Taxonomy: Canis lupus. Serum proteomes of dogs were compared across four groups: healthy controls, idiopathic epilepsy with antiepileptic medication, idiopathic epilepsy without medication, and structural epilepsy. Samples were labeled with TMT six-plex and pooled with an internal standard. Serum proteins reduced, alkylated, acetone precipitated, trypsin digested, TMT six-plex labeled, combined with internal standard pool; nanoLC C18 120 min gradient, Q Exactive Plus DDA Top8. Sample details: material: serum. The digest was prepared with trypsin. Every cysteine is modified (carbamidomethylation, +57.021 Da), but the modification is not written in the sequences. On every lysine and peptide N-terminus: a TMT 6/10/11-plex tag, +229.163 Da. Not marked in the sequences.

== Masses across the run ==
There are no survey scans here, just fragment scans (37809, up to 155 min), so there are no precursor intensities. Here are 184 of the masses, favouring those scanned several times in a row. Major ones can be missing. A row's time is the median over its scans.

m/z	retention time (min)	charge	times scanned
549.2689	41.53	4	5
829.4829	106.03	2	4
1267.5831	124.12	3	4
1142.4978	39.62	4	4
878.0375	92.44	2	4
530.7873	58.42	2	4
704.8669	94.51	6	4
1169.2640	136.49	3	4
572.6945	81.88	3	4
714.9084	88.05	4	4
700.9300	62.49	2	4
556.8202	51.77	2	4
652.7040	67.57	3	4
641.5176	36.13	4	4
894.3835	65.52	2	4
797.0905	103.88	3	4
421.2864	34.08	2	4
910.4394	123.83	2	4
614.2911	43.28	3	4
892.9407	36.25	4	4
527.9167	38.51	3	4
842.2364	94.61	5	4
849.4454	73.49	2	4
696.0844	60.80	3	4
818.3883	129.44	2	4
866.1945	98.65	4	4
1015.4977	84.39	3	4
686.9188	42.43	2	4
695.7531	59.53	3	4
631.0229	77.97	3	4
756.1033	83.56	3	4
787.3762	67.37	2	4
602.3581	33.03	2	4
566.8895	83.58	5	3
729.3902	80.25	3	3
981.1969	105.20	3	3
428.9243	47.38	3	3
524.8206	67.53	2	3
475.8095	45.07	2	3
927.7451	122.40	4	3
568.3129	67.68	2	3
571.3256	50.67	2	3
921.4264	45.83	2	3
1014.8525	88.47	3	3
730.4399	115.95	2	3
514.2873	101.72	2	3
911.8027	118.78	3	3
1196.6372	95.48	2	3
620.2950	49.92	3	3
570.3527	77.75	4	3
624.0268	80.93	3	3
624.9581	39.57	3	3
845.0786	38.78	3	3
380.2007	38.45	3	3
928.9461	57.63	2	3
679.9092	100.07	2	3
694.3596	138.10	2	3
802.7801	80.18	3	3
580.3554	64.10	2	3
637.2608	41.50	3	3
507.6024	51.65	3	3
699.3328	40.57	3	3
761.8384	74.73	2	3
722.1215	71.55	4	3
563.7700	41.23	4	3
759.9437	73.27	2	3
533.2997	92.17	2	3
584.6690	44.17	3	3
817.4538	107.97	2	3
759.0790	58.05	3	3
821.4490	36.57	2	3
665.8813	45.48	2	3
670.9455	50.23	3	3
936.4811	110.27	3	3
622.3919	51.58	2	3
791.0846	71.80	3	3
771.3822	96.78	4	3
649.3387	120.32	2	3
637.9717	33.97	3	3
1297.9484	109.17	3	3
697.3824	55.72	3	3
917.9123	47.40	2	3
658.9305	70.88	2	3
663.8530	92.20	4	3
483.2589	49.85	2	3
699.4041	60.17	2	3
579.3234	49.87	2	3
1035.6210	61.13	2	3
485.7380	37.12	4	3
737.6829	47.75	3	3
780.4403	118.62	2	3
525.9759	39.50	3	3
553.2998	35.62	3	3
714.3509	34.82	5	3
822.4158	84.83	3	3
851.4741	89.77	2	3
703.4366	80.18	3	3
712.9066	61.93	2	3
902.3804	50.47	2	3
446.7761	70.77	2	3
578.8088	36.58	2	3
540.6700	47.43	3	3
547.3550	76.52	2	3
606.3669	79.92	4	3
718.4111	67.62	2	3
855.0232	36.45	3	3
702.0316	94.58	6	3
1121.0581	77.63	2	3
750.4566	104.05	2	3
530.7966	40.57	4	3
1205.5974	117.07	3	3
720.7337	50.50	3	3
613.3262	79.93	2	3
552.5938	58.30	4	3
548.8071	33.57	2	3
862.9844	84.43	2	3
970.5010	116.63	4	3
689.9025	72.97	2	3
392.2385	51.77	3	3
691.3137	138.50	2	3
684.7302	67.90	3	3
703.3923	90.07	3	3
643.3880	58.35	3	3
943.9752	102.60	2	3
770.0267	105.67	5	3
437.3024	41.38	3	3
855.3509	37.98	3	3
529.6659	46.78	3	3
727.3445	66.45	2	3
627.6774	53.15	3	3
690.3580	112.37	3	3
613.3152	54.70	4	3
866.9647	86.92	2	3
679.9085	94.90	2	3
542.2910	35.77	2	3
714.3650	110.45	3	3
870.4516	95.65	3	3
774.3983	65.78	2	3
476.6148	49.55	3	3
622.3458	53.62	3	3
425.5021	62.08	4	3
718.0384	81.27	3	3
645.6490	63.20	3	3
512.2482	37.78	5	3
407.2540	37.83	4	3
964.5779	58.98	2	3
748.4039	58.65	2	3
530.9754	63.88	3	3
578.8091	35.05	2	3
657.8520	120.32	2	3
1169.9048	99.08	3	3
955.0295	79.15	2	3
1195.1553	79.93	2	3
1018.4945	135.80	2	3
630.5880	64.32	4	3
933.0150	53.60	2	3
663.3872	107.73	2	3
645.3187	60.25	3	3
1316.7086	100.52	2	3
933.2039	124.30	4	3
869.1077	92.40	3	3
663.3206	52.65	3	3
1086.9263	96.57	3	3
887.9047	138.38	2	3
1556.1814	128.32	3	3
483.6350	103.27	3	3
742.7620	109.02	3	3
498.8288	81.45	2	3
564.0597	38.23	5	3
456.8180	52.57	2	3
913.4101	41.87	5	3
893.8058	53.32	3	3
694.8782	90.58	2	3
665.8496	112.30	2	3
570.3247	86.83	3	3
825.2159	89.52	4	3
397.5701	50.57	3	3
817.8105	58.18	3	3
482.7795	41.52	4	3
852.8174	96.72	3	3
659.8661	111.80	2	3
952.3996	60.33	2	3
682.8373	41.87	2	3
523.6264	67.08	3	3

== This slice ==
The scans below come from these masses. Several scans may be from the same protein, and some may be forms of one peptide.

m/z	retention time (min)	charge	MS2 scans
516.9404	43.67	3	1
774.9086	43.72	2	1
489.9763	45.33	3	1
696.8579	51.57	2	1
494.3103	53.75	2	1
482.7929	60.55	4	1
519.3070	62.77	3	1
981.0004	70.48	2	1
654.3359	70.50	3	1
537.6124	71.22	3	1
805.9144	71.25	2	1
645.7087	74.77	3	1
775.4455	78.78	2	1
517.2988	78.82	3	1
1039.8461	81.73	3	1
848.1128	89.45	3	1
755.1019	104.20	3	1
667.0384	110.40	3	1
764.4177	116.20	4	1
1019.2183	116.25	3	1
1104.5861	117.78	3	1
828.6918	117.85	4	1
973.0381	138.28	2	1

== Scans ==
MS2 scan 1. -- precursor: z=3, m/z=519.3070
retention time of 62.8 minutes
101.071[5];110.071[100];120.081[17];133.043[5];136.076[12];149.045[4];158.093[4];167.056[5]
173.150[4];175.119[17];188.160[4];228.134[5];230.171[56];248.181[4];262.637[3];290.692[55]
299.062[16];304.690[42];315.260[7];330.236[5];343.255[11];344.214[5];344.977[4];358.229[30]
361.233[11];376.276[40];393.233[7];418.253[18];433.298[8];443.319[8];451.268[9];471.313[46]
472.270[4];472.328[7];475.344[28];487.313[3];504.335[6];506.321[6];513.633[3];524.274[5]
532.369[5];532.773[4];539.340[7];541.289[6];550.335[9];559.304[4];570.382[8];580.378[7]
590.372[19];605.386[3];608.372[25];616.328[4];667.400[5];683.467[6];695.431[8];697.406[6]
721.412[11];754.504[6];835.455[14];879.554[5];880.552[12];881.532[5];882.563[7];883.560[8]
Ions assigned:
y1	376.276
y2	475.344
y3	590.372
y4	721.412
y5	835.455
b1	358.229
b2	471.313
b3	608.372
b3++	304.690
b4++	361.233
b5++	418.253
b7++	541.289
b7-NH3++	532.773
a1	330.236
a2	443.319
a3	580.378
p-NH3+++	513.633
LN internal	228.134
imm Q	101.071
imm H	110.071
tag ion	230.171
Candidate sequences:
#1 QLHLNMDVK	almost certain, 99%
Protein: Complement C5 (C5, A0A8I3NVC1)
Probable second peptide in the scan: LVQLAHQYK, charge 3, m/z 519.99; its peaks: y2 539.340, b3 570.382, y3 667.400, b4 683.467, b5 754.504

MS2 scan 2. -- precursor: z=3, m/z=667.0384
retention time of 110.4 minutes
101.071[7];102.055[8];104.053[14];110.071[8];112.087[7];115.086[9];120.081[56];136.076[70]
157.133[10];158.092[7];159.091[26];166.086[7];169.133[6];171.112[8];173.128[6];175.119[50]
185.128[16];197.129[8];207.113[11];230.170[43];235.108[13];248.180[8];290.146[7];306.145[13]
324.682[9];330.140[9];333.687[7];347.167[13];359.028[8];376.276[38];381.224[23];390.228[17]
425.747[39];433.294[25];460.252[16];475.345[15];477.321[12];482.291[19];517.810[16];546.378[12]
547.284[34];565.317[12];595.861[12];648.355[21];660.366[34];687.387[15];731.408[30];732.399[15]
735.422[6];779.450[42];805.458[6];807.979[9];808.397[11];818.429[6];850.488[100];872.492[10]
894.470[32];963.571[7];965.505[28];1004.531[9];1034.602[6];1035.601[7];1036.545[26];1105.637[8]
Ions assigned:
y1	175.119
y2	290.146
y3	347.167
y4	460.252
y5	547.284
y6	660.366
y7	731.408
y8	894.470
y9	965.505
y10	1036.545
b3	565.317
b5	779.450
b6	850.488
b7	963.571
b8	1034.602
b9	1105.637
y1-NH3	158.092
y3-NH3	330.140
b4-H2O	648.355
LA-CO internal	157.133
LG internal	171.112
LA internal	185.128
AY-CO internal	207.113
AY internal	235.108
AAY internal	306.145
imm R-NH3	112.087
imm F	120.081
imm Y	136.076
tag ion	230.170
b8 iso1	1035.601
Candidate sequences:
#1 STFTLAIAAYALSLGDR	almost certain, 99%
Protein: Complement C5 (C5, A0A8I3NVC1)

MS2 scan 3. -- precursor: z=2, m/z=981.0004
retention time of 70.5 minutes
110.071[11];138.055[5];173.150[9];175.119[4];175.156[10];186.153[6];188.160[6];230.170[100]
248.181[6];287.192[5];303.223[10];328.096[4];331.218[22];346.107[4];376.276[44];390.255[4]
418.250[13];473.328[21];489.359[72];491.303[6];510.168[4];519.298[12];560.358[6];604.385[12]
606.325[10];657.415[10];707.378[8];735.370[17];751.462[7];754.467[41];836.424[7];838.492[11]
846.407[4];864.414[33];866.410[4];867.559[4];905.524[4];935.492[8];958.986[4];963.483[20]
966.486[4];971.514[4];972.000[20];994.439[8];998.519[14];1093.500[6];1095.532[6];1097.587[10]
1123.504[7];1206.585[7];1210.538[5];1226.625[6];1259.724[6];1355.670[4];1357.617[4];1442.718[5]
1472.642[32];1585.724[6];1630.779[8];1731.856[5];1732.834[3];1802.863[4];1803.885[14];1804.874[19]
Ions assigned:
y1	376.276
y2	489.359
y3	604.385
y4	751.462
y5	838.492
y6	998.519
y7	1097.587
y8	1226.625
y9	1355.670
y12	1630.779
b1	331.218
b2	418.250
b3	519.298
b4	606.325
b5	735.370
b6	864.414
b7	963.483
b8	1123.504
b9	1210.538
b10	1357.617
b11	1472.642
b12	1585.724
b6-H2O	846.407
a1	303.223
a2	390.255
a3	491.303
a5	707.378
a6	836.424
a7	935.492
p-H2O++	972.000
CSFD internal	510.168
tag ion	230.170
Candidate sequences:
#1 TSTSEEVCSFDLK	almost certain, 99%
Protein: Complement C5 (C5, A0A8I3NVC1)

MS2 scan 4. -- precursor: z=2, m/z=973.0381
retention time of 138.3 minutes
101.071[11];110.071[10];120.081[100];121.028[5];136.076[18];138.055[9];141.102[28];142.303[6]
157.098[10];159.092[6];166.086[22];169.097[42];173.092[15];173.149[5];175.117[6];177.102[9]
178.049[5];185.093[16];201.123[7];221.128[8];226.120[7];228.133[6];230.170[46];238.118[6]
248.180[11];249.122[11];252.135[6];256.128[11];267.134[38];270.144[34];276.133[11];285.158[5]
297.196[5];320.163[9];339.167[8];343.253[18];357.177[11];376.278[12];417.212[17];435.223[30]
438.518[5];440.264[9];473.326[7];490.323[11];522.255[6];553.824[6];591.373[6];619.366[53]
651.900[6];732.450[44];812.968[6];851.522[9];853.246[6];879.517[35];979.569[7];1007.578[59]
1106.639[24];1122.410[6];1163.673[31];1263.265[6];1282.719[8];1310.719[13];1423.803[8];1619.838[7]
Ions assigned:
y1	166.086
y2	267.134
y4	435.223
y5	522.255
b1	343.253
b2	490.323
b3	619.366
b4	732.450
b5	879.517
b6	1007.578
b7	1106.639
b8	1163.673
b9	1310.719
b10	1423.803
y2-H2O	249.122
y3-H2O	320.163
y4-H2O	417.212
a3	591.373
a5	851.522
PA-CO internal	141.102
VG internal	157.098
PA internal	169.097
AT internal	173.092
SP internal	185.093
LS internal	201.123
QV internal	228.133
SPA-H2O internal	238.118
PAT-H2O internal	252.135
SPA internal	256.128
PAT internal	270.144
FQ internal	276.133
SPAT internal	357.177
imm Q	101.071
imm F	120.081
tag ion	230.170
Candidate sequences:
#1 IFELFQVGFLSPATF	almost certain, 99%
Protein: Complement C5 (C5, A0A8I3NVC1)

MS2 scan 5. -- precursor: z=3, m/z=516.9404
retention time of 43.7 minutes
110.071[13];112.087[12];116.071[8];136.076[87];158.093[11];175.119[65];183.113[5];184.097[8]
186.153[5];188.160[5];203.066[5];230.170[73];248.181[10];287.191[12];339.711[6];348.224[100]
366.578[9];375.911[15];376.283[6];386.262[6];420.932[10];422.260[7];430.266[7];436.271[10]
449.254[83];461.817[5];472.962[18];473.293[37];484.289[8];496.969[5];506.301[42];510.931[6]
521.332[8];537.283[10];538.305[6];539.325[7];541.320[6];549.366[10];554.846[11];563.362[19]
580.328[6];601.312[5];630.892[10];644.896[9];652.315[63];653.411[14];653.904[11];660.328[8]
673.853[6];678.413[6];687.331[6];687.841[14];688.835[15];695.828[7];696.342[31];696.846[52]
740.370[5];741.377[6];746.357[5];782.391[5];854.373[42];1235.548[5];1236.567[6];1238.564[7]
Ions assigned:
y1	175.119
y3++	348.224
y5++	449.254
b1	287.191
b3	537.283
b4	652.315
b6	854.373
y1-NH3	158.093
y3-NH3	678.413
y3-NH3++	339.711
a2	422.260
SD internal	203.066
YK internal	521.332
imm R-NH3	112.087
imm Y	136.076
tag ion	230.170
Candidate sequences:
#1 GYSDSDYKR	almost certain, 98%
Protein: Complement C5 (C5, A0A8I3NVC1)

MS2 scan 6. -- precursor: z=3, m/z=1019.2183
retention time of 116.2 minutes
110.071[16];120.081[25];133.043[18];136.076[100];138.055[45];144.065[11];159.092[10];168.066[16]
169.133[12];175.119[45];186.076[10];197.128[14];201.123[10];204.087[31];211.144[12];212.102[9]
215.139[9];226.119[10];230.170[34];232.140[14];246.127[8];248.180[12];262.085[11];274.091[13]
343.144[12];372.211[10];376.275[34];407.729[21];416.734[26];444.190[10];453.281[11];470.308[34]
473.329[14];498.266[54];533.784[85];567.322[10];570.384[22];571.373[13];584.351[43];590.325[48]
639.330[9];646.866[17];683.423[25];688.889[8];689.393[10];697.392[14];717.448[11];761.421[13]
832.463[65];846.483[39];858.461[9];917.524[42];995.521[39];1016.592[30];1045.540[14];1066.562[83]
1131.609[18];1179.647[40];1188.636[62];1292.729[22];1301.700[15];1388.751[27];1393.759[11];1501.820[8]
Ions assigned:
y1	175.119
y4	470.308
y5	584.351
y6	683.423
y7	846.483
y8	917.524
y9	1016.592
y10	1131.609
y11	1188.636
y12	1301.700
y13	1388.751
y14	1501.820
b5	761.421
b6	832.463
b7	995.521
b8	1066.562
b9	1179.647
b10	1292.729
b11	1393.759
y4-NH3	453.281
y5-NH3	567.322
PV-CO internal	169.133
PV internal	197.128
LS internal	201.123
NP internal	212.102
LT internal	215.139
TC internal	262.085
imm C(cam)	133.043
imm Y	136.076
tag ion	230.170
Candidate sequences:
#1 TVETTAYALLTCLSLGDVAYVNPVVR selected as M+1	almost certain, 99%
Protein: Complement C5 (C5, A0A8I3NVC1)

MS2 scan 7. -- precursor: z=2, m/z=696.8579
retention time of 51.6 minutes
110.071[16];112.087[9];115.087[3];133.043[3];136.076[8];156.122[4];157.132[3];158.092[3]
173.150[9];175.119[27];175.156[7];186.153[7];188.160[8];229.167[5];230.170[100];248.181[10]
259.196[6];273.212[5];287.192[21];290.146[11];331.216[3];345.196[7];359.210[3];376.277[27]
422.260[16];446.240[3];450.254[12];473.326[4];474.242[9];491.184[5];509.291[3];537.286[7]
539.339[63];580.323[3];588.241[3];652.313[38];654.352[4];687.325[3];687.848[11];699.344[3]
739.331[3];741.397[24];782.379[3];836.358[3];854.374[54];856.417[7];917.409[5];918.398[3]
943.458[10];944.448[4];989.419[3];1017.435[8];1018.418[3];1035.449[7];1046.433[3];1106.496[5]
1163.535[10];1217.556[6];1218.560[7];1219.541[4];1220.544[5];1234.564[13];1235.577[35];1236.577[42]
Compared with scan 5, the neutral mass is about 156.10 Da lighter. The peaks in common include scan 5's b1, b3, b4 and b6.
Ions assigned:
y1	376.277
y2	539.339
y4	741.397
y5	856.417
y6	943.458
b1	287.192
b2	450.254
b3	537.286
b4	652.313
b6	854.374
b7	1017.435
b6-H2O	836.358
a1	259.196
a2	422.260
a3	509.291
p-H2O++	687.848
imm Y	136.076
tag ion	230.170
Candidate sequences:
#1 GYSDSDYK	almost certain, 99%
Protein: Complement C5 (C5, A0A8I3NVC1)

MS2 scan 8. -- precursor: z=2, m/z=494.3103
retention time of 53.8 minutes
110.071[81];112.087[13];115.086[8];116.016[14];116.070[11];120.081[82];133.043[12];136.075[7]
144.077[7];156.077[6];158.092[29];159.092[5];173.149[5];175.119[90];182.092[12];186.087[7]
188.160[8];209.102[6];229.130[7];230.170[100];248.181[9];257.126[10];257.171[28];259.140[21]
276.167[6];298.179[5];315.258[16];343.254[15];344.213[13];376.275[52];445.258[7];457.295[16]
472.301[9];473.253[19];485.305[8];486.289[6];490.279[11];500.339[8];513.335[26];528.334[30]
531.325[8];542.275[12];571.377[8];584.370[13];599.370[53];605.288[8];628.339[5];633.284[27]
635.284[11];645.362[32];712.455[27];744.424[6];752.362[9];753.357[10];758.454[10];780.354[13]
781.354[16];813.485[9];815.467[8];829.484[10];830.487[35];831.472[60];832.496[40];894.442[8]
Ions assigned:
y1	175.119
y2	276.167
y5	531.325
y6	645.362
b1	343.254
b2	457.295
b3	528.334
b4	599.370
b5	712.455
y1-NH3	158.092
y2-NH3	259.140
y6-NH3	628.339
a1	315.258
a3	500.339
a4	571.377
p-H2O++	485.305
NAA internal	257.126
imm R-NH3	112.087
tag ion	230.170
Candidate sequences:
#1 INAALTR	almost certain, 99%
Protein: Complement C5 (C5, A0A8I3NVC1)

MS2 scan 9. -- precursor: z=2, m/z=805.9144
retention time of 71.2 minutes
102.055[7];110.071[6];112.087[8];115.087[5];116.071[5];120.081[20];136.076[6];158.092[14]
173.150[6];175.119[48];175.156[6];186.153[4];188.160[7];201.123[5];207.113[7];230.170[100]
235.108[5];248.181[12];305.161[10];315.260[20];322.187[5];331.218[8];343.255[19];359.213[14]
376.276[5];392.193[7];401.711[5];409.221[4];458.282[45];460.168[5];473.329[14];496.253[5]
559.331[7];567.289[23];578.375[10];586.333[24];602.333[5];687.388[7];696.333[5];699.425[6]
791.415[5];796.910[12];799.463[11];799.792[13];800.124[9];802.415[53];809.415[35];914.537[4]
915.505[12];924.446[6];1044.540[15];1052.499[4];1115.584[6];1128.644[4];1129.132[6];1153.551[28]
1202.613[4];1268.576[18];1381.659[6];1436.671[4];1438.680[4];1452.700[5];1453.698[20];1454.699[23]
Ions assigned:
y1	175.119
y2	322.187
y3	409.221
y4	496.253
y5	567.289
y6	696.333
y7	809.415
y8	924.446
y9	1052.499
y10	1153.551
y11	1268.576
b1	343.255
b2	458.282
b3	559.331
b4	687.388
b5	802.415
b6	915.505
b7	1044.540
b8	1115.584
b9	1202.613
y1-NH3	158.092
y2-NH3	305.161
y3-NH3	392.193
a1	315.260
p-H2O++	796.910
SF-CO internal	207.113
SF internal	235.108
DTQD internal	460.168
imm E	102.055
imm R-NH3	112.087
imm F	120.081
tag ion	230.170
Candidate sequences:
#1 IDTQDIEASSFR	almost certain, 99%
Protein: Complement C5 (C5, A0A8I3NVC1)

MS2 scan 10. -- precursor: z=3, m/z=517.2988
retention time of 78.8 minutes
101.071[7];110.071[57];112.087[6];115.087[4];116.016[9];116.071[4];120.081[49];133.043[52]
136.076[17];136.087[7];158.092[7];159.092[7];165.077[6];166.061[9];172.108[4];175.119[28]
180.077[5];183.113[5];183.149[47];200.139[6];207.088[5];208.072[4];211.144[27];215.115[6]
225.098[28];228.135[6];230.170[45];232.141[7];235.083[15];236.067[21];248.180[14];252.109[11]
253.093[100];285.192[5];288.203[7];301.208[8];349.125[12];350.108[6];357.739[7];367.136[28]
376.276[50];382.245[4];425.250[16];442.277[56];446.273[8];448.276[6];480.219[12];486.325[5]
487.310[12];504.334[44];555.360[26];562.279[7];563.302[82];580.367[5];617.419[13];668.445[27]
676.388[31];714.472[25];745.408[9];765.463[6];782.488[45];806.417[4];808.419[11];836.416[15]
Ions assigned:
y1	376.276
y2	504.334
y3	617.419
y4	714.472
y4++	357.739
b1	301.208
b2	448.276
b3	563.302
b4	676.388
b5	836.416
y2-H2O	486.325
y2-NH3	487.310
a5	808.419
imm Q	101.071
imm F	120.081
imm C(cam)	133.043
tag ion	230.170
Candidate sequences:
#1 AFDLCPLQK	almost certain, 99%
Protein: Complement C5 (C5, A0A8I3NVC1)

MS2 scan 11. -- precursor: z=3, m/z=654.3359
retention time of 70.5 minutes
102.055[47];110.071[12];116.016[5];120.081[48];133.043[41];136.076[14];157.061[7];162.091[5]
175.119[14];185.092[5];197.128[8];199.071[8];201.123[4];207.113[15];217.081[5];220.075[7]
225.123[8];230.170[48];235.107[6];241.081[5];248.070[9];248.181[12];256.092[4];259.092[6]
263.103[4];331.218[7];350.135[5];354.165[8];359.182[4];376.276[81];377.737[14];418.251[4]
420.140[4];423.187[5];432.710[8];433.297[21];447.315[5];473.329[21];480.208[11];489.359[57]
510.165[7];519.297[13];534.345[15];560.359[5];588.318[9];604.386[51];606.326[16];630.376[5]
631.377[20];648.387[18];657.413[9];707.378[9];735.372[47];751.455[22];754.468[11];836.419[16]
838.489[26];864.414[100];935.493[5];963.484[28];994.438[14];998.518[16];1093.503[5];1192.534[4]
The same neutral mass as scan 3, in a different charge state and at about the same time. The peaks in common include scan 3's b6, b7, y1, y2, y3, y4, y5 and y6.
Ions assigned:
y1	376.276
y2	489.359
y3	604.386
y4	751.455
y5	838.489
y6	998.518
b1	331.218
b2	418.251
b3	519.297
b4	606.326
b5	735.372
b6	864.414
b7	963.484
b4-H2O	588.318
b9-H2O	1192.534
a5	707.378
a6	836.419
a7	935.493
SE-H2O internal	199.071
SF-CO internal	207.113
SE internal	217.081
CS-CO internal	220.075
SF internal	235.107
EE-H2O internal	241.081
CS internal	248.070
EE internal	259.092
FD internal	263.103
SFD internal	350.135
CSFD internal	510.165
imm E	102.055
imm F	120.081
imm C(cam)	133.043
tag ion	230.170
Candidate sequences:
#1 TSTSEEVCSFDLK	almost certain, 99%
Protein: Complement C5 (C5, A0A8I3NVC1)

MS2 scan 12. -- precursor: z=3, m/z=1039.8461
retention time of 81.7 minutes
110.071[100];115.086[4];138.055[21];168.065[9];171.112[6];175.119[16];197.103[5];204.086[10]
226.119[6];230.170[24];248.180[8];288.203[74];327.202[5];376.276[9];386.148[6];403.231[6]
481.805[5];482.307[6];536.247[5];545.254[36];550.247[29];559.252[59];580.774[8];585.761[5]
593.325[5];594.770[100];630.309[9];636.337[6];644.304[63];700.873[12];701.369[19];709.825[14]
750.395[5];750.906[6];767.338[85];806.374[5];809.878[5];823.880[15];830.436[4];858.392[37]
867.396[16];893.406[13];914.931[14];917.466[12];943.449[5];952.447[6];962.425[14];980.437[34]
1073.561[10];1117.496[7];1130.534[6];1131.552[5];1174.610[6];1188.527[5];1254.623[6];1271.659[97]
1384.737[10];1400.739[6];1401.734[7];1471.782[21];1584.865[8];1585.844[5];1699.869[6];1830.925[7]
Ions assigned:
y1	175.119
y2	288.203
y3	403.231
y7	830.436
y8	917.466
y10	1073.561
y11	1174.610
y12	1271.659
y12++	636.337
y13	1384.737
y14	1471.782
y15	1584.865
y17	1830.925
b6	806.374
b7	893.406
b8	980.437
b9	1117.496
b9++	559.252
b10	1188.527
b10++	594.770
b11++	644.304
b12++	709.825
b13++	767.338
b14++	823.880
b15++	867.396
y12-NH3	1254.623
b8-H2O	962.425
b9-H2O++	550.247
b10-H2O++	585.761
b15-H2O++	858.392
b16-H2O++	914.931
a8	952.447
AV internal	171.112
imm H	110.071
tag ion	230.170
Candidate sequences:
#1 EESSSGSSHAVMDISLPTGVSANIEDLR	almost certain, 99%
Protein: Complement C5 (C5, A0A8I3NVC1)

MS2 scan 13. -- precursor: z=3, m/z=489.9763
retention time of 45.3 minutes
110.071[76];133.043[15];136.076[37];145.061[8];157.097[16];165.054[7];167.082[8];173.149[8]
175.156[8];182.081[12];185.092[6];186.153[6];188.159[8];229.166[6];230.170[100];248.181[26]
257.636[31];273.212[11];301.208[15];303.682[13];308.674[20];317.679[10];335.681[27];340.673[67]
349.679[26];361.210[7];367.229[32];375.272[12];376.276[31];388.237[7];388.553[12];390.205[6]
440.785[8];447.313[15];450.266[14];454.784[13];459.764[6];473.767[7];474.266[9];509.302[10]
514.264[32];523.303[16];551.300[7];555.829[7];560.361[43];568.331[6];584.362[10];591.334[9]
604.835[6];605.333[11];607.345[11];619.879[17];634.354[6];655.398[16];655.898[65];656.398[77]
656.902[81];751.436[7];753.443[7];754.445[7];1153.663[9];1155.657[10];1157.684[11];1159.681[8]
Ions assigned:
y1	376.276
y3	560.361
y6++	584.362
b1	301.208
b2	388.237
b3	551.300
b4++	454.784
a1	273.212
a3	523.303
imm Y	136.076
tag ion	230.170
Candidate sequences:
#1 ASYKPSK	about even, 40%
Protein: Complement C5 (C5, A0A8I3NVC1), if the peptide is right

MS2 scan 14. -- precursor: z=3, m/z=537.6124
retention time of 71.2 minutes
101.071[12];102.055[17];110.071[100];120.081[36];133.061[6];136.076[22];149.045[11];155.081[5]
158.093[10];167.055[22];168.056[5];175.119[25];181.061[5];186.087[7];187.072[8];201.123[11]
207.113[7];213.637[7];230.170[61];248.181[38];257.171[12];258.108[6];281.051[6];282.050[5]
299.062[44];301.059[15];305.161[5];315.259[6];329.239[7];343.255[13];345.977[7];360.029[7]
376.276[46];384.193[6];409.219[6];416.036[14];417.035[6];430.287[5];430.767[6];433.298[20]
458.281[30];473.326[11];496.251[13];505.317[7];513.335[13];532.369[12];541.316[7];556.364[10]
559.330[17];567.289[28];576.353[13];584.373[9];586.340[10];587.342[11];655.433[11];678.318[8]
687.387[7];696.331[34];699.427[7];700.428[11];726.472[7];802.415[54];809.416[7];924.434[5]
The same neutral mass as scan 9, in a different charge state and at about the same time. Shared peaks include scan 9's b5, y1, y3, y4, y5, y6, y7 and y8.
Ions assigned:
y1	175.119
y3	409.219
y4	496.251
y5	567.289
y6	696.331
y7	809.416
y8	924.434
b1	343.255
b2	458.281
b3	559.330
b4	687.387
b5	802.415
y1-NH3	158.093
y2-NH3	305.161
y6-H2O	678.318
b3-H2O	541.316
a1	315.259
a2	430.287
imm Q	101.071
imm E	102.055
imm F	120.081
tag ion	230.170
Candidate sequences:
#1 IDTQDIEASSFR	almost certain, 99%
Protein: Complement C5 (C5, A0A8I3NVC1)

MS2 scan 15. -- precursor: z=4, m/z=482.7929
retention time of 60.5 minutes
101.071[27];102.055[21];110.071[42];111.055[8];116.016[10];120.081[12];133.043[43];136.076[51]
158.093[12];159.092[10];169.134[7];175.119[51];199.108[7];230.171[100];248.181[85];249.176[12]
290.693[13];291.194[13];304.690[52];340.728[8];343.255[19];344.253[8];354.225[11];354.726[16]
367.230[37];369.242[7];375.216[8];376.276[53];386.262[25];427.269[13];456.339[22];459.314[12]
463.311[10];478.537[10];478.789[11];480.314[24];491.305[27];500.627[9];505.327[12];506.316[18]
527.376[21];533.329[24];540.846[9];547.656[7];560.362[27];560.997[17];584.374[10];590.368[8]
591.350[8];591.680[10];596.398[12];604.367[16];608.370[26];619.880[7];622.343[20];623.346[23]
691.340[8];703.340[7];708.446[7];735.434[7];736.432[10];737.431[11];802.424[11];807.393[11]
Ions assigned:
y1	376.276
y2	463.311
y3	560.362
y4++	459.314
y5++	540.846
y7++	619.880
b1	343.255
b2	456.339
b3	527.376
imm C(cam)	133.043
imm Y	136.076
tag ion	230.171
Candidate sequences:
#1 IIACASYKPSK selected as M+3	almost certain, 99%
Protein: Complement C5 (C5, A0A8I3NVC1)

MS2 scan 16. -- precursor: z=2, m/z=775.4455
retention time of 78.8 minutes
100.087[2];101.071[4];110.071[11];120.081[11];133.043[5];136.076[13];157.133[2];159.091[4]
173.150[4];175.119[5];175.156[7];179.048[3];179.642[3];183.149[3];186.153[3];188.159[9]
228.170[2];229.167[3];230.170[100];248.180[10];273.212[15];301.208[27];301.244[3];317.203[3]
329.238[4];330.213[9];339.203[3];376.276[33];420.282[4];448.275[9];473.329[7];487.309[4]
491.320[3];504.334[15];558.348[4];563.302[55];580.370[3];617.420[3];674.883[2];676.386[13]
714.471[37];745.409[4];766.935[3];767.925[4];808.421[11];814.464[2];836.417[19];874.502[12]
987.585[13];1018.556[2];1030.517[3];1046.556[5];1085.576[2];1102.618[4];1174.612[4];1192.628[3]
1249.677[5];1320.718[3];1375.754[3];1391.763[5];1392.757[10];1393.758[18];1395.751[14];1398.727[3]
Same neutral mass as scan 10, in a different charge state and at about the same time. Recurring here: scan 10's b2, b3, b4, b5, y1, y2, y3 and y4.
Ions assigned:
y1	376.276
y2	504.334
y3	617.420
y4	714.471
y5	874.502
y6	987.585
y7	1102.618
y8	1249.677
b1	301.208
b2	448.275
b3	563.302
b4	676.386
b5	836.417
b7	1046.556
b8	1174.612
y2-NH3	487.309
a1	273.212
a2	420.282
a5	808.421
a7	1018.556
p-NH3++	766.935
PLQ internal	339.203
imm Q	101.071
imm F	120.081
imm C(cam)	133.043
tag ion	230.170
Candidate sequences:
#1 AFDLCPLQK	almost certain, 99%
Protein: Complement C5 (C5, A0A8I3NVC1)

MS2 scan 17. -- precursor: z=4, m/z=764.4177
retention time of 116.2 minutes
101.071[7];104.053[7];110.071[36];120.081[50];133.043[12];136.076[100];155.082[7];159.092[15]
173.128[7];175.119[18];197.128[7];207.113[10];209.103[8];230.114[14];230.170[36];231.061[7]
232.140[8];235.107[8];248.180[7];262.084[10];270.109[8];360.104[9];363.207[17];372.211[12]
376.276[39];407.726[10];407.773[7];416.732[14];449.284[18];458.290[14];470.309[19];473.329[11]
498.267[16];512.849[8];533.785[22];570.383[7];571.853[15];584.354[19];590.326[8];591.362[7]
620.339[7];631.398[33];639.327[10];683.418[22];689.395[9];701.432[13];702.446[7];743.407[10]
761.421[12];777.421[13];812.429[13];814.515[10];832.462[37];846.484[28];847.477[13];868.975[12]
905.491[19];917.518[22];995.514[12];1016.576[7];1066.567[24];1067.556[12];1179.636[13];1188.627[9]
Ions assigned:
y1	175.119
y4	470.309
y5	584.354
y6	683.418
y7	846.484
y8	917.518
y9	1016.576
y11	1188.627
b5	761.421
b6	832.462
b7	995.514
b8	1066.567
b9	1179.636
b5-H2O	743.407
imm C(cam)	133.043
imm Y	136.076
tag ion	230.170
Candidate sequences:
#1 TVETTAYALLTCLSLGDVAYVNPVVR	almost certain, 99%
Protein: Complement C5 (C5, A0A8I3NVC1)

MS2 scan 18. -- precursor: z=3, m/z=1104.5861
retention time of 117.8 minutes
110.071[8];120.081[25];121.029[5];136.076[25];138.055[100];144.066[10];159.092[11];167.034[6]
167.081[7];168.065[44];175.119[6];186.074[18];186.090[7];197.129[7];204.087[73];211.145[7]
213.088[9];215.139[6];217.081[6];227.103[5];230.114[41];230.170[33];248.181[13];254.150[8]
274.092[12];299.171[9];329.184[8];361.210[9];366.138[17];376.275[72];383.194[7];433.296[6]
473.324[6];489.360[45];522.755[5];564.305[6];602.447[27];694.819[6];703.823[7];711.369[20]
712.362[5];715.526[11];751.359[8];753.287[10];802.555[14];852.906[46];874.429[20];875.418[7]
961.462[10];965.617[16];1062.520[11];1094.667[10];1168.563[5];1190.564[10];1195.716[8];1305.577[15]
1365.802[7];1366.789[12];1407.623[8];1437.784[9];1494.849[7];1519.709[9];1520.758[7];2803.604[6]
Ions assigned:
y1	376.275
y2	489.360
y3	602.447
y4	715.526
y5	802.555
y6	965.617
y7	1094.667
y8	1195.716
y10	1365.802
y11	1494.849
b4	564.305
b5	711.369
b6	874.429
b7	961.462
b8	1062.520
b9	1190.564
b10	1305.577
b12	1519.709
INA internal	299.171
TIN internal	329.184
imm F	120.081
imm Y	136.076
tag ion	230.170
Candidate sequences:
#1 YGGGFYSTQDTINAIEGLTEYSLLIK	almost certain, 99%
Protein: Complement C5 (C5, A0A8I3NVC1)

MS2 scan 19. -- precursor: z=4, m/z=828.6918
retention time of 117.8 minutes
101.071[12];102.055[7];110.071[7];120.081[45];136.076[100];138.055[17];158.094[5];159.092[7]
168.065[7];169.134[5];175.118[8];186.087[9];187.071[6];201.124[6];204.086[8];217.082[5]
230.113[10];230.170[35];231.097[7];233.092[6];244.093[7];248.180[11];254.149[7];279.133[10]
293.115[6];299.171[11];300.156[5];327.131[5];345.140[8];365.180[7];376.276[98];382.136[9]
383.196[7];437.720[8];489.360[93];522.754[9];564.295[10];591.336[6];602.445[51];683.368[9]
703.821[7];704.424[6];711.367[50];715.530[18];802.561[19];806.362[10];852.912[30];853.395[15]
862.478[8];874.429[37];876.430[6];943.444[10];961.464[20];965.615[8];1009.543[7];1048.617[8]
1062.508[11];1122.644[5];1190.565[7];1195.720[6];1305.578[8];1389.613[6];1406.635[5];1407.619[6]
Same neutral mass as scan 18, at another charge and at about the same time. The peaks in common include scan 18's b10, y1, y2, y3, y4, y5, y6 and y8.
Ions assigned:
y1	376.276
y2	489.360
y3	602.445
y4	715.530
y5	802.561
y6	965.615
y8	1195.720
b4	564.295
b5	711.367
b6	874.429
b7	961.464
b8	1062.508
b9	1190.565
b10	1305.578
b11	1406.635
b7-H2O	943.444
b11-NH3	1389.613
a5	683.368
NA-CO internal	158.094
NA internal	186.087
EG internal	187.071
SL internal	201.124
DT internal	217.082
TQ internal	230.113
TE internal	231.097
QD internal	244.093
EY internal	293.115
INA internal	299.171
IEG internal	300.156
TQD-H2O internal	327.131
TQD internal	345.140
imm Q	101.071
imm E	102.055
imm F	120.081
imm Y	136.076
tag ion	230.170
Candidate sequences:
#1 YGGGFYSTQDTINAIEGLTEYSLLIK	almost certain, 99%
Protein: Complement C5 (C5, A0A8I3NVC1)

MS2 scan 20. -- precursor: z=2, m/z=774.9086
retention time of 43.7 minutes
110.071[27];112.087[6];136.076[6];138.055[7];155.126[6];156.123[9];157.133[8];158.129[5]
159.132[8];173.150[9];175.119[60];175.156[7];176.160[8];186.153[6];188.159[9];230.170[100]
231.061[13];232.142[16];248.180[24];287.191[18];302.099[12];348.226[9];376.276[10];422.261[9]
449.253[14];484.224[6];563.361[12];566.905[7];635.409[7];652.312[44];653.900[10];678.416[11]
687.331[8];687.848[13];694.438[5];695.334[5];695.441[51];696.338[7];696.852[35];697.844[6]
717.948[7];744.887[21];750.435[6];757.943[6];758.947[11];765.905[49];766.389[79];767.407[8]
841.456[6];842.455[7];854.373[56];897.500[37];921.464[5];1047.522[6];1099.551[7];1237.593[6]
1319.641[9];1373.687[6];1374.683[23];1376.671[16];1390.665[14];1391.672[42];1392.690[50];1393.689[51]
Same neutral mass as scan 5, at another charge and at about the same time. Recurring here: scan 5's b1, b4, b6, y1 and y5++.
Ions assigned:
y1	175.119
y3	695.441
y5	897.500
y5++	449.253
y7	1099.551
b1	287.191
b4	652.312
b6	854.373
b8	1374.683
b8++	687.848
y3-NH3	678.416
a2	422.261
p-H2O++	765.905
p-NH3++	766.389
imm R-NH3	112.087
imm Y	136.076
tag ion	230.170
Candidate sequences:
#1 GYSDSDYKR	highly likely, 95%
Protein: Complement C5 (C5, A0A8I3NVC1)

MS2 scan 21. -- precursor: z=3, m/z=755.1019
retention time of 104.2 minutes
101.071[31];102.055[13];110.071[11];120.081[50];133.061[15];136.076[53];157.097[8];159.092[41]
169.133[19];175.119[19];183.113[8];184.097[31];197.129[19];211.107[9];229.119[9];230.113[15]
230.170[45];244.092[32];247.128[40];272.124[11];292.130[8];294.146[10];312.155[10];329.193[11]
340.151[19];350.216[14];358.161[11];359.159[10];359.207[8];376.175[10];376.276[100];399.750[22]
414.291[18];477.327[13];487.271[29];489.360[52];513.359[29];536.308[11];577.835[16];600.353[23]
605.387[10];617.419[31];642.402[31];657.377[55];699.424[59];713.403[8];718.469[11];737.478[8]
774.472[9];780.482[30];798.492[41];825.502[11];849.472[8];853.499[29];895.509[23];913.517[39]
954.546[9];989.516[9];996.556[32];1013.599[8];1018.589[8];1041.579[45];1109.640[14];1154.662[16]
Ions assigned:
y1	376.276
y2	489.360
y3	617.419
y4	780.482
y5	895.509
y6	996.556
y7	1109.640
b2	414.291
b3	513.359
b4	642.402
b5	699.424
b6	798.492
b7	913.517
b8	1041.579
b9	1154.662
GV internal	157.097
VE-H2O internal	211.107
VE internal	229.119
DQ internal	244.092
GVD internal	272.124
YQ internal	292.130
imm Q	101.071
imm E	102.055
imm Y	136.076
tag ion	230.170
Candidate sequences:
#1 ALVEGVDQLLTDYQIK	almost certain, 99%
Protein: Complement C5 (C5, A0A8I3NVC1)

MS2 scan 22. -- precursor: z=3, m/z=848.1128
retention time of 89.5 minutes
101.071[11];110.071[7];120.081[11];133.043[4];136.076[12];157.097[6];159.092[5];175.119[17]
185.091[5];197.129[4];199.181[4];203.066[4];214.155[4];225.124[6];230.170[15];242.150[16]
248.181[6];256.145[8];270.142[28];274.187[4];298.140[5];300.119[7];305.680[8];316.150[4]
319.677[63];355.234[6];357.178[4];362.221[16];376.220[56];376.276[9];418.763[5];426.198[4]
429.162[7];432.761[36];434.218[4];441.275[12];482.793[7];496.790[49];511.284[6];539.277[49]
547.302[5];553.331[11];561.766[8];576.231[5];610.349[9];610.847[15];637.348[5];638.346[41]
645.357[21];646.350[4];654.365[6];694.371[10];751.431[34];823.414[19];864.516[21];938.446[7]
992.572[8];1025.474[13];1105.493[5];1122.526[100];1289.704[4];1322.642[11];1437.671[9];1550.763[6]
Ions assigned:
y1	175.119
y2	274.187
y3	434.218
y4	547.302
y5	694.371
y6	823.414
y7	938.446
y8	1025.474
y9	1122.526
y9++	561.766
y11	1322.642
y12	1437.671
y13	1550.763
b3	539.277
b3++	270.142
b4	638.346
b4++	319.677
b5	751.431
b5++	376.220
b6	864.516
b6++	432.761
b7	992.572
b7++	496.790
b8++	553.331
b9++	610.847
b10++	654.365
y9-NH3	1105.493
b10-H2O	1289.704
b10-H2O++	645.357
a3	511.284
a4	610.349
PS-CO internal	157.097
PS internal	185.091
DS internal	203.066
LQ-CO internal	214.155
LQ internal	242.150
LDS-H2O internal	298.140
PSD internal	300.119
LDS internal	316.150
ILQ internal	355.234
QLD internal	357.178
PSDE internal	429.162
PSDEF internal	576.231
imm Q	101.071
imm H	110.071
imm F	120.081
imm C(cam)	133.043
tag ion	230.170
Candidate sequences:
#1 DGHVILQLDSIPSDEFLCVR	almost certain, 99%
Protein: Complement C5 (C5, A0A8I3NVC1)

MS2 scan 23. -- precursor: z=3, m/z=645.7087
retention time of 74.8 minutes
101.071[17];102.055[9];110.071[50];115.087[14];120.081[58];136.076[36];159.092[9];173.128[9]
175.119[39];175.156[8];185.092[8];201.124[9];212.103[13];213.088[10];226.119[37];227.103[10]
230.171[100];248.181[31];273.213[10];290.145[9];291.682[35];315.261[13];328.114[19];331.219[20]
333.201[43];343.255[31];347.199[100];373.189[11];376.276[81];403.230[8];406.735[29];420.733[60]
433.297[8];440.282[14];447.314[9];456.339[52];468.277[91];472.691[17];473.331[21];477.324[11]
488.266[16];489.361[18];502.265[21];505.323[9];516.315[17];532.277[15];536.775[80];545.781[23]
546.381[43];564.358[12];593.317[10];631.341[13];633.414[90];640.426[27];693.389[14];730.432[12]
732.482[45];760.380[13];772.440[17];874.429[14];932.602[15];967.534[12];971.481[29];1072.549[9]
Ions assigned:
y1	376.276
y2	489.361
y3	546.381
y4	633.414
y5	732.482
y7	932.602
b1	331.219
b2	468.277
b4	693.389
b4++	347.199
b5++	420.733
b6++	502.265
b7++	545.781
b7-H2O	1072.549
b7-H2O++	536.775
b8-H2O++	593.317
a2	440.282
SI-CO internal	173.128
SI internal	201.124
PQ internal	226.119
PQF internal	373.189
imm Q	101.071
imm H	110.071
imm F	120.081
imm Y	136.076
tag ion	230.171
Candidate sequences:
#1 THPQFYSIVSGLK	almost certain, 99%
Protein: Complement C5 (C5, A0A8I3NVC1)

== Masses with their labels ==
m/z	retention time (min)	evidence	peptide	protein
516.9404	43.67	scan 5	GYSDSDYKR	Complement C5 (A0A8I3NVC1)
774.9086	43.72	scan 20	GYSDSDYKR	Complement C5 (A0A8I3NVC1)
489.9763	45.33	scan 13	ASYKPSK (only a guess)	Complement C5 (A0A8I3NVC1), if the peptide is right
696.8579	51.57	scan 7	GYSDSDYK	Complement C5 (A0A8I3NVC1)
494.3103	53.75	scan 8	INAALTR	Complement C5 (A0A8I3NVC1)
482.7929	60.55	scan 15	IIACASYKPSK selected as M+3	Complement C5 (A0A8I3NVC1)
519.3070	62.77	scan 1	QLHLNMDVK	Complement C5 (A0A8I3NVC1)
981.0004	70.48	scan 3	TSTSEEVCSFDLK	Complement C5 (A0A8I3NVC1)
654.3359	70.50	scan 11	TSTSEEVCSFDLK	Complement C5 (A0A8I3NVC1)
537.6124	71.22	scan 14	IDTQDIEASSFR	Complement C5 (A0A8I3NVC1)
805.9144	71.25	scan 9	IDTQDIEASSFR	Complement C5 (A0A8I3NVC1)
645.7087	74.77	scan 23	THPQFYSIVSGLK	Complement C5 (A0A8I3NVC1)
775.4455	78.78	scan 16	AFDLCPLQK	Complement C5 (A0A8I3NVC1)
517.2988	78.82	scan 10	AFDLCPLQK	Complement C5 (A0A8I3NVC1)
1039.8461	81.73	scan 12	EESSSGSSHAVMDISLPTGVSANIEDLR	Complement C5 (A0A8I3NVC1)
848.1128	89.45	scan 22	DGHVILQLDSIPSDEFLCVR	Complement C5 (A0A8I3NVC1)
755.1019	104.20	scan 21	ALVEGVDQLLTDYQIK	Complement C5 (A0A8I3NVC1)
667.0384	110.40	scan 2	STFTLAIAAYALSLGDR	Complement C5 (A0A8I3NVC1)
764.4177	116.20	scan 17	TVETTAYALLTCLSLGDVAYVNPVVR	Complement C5 (A0A8I3NVC1)
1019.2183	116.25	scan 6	TVETTAYALLTCLSLGDVAYVNPVVR selected as M+1	Complement C5 (A0A8I3NVC1)
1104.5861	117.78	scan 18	YGGGFYSTQDTINAIEGLTEYSLLIK	Complement C5 (A0A8I3NVC1)
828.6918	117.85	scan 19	YGGGFYSTQDTINAIEGLTEYSLLIK	Complement C5 (A0A8I3NVC1)
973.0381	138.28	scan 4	IFELFQVGFLSPATF	Complement C5 (A0A8I3NVC1)

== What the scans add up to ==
- Scans 1, 2, 3, 4, 5, 6, 7, 8, 9, 10, 11, 12, 14, 15, 16, 17, 18, 19, 20, 21, 22 and 23: 16 peptides of Complement C5 (C5, A0A8I3NVC1). These scans cover residues 1155-1170, 1184-1213, 1247-1272, 1280-1314, 1368-1476 and 1479-1493 of its 1680 residues. Scan 13 may belong here too.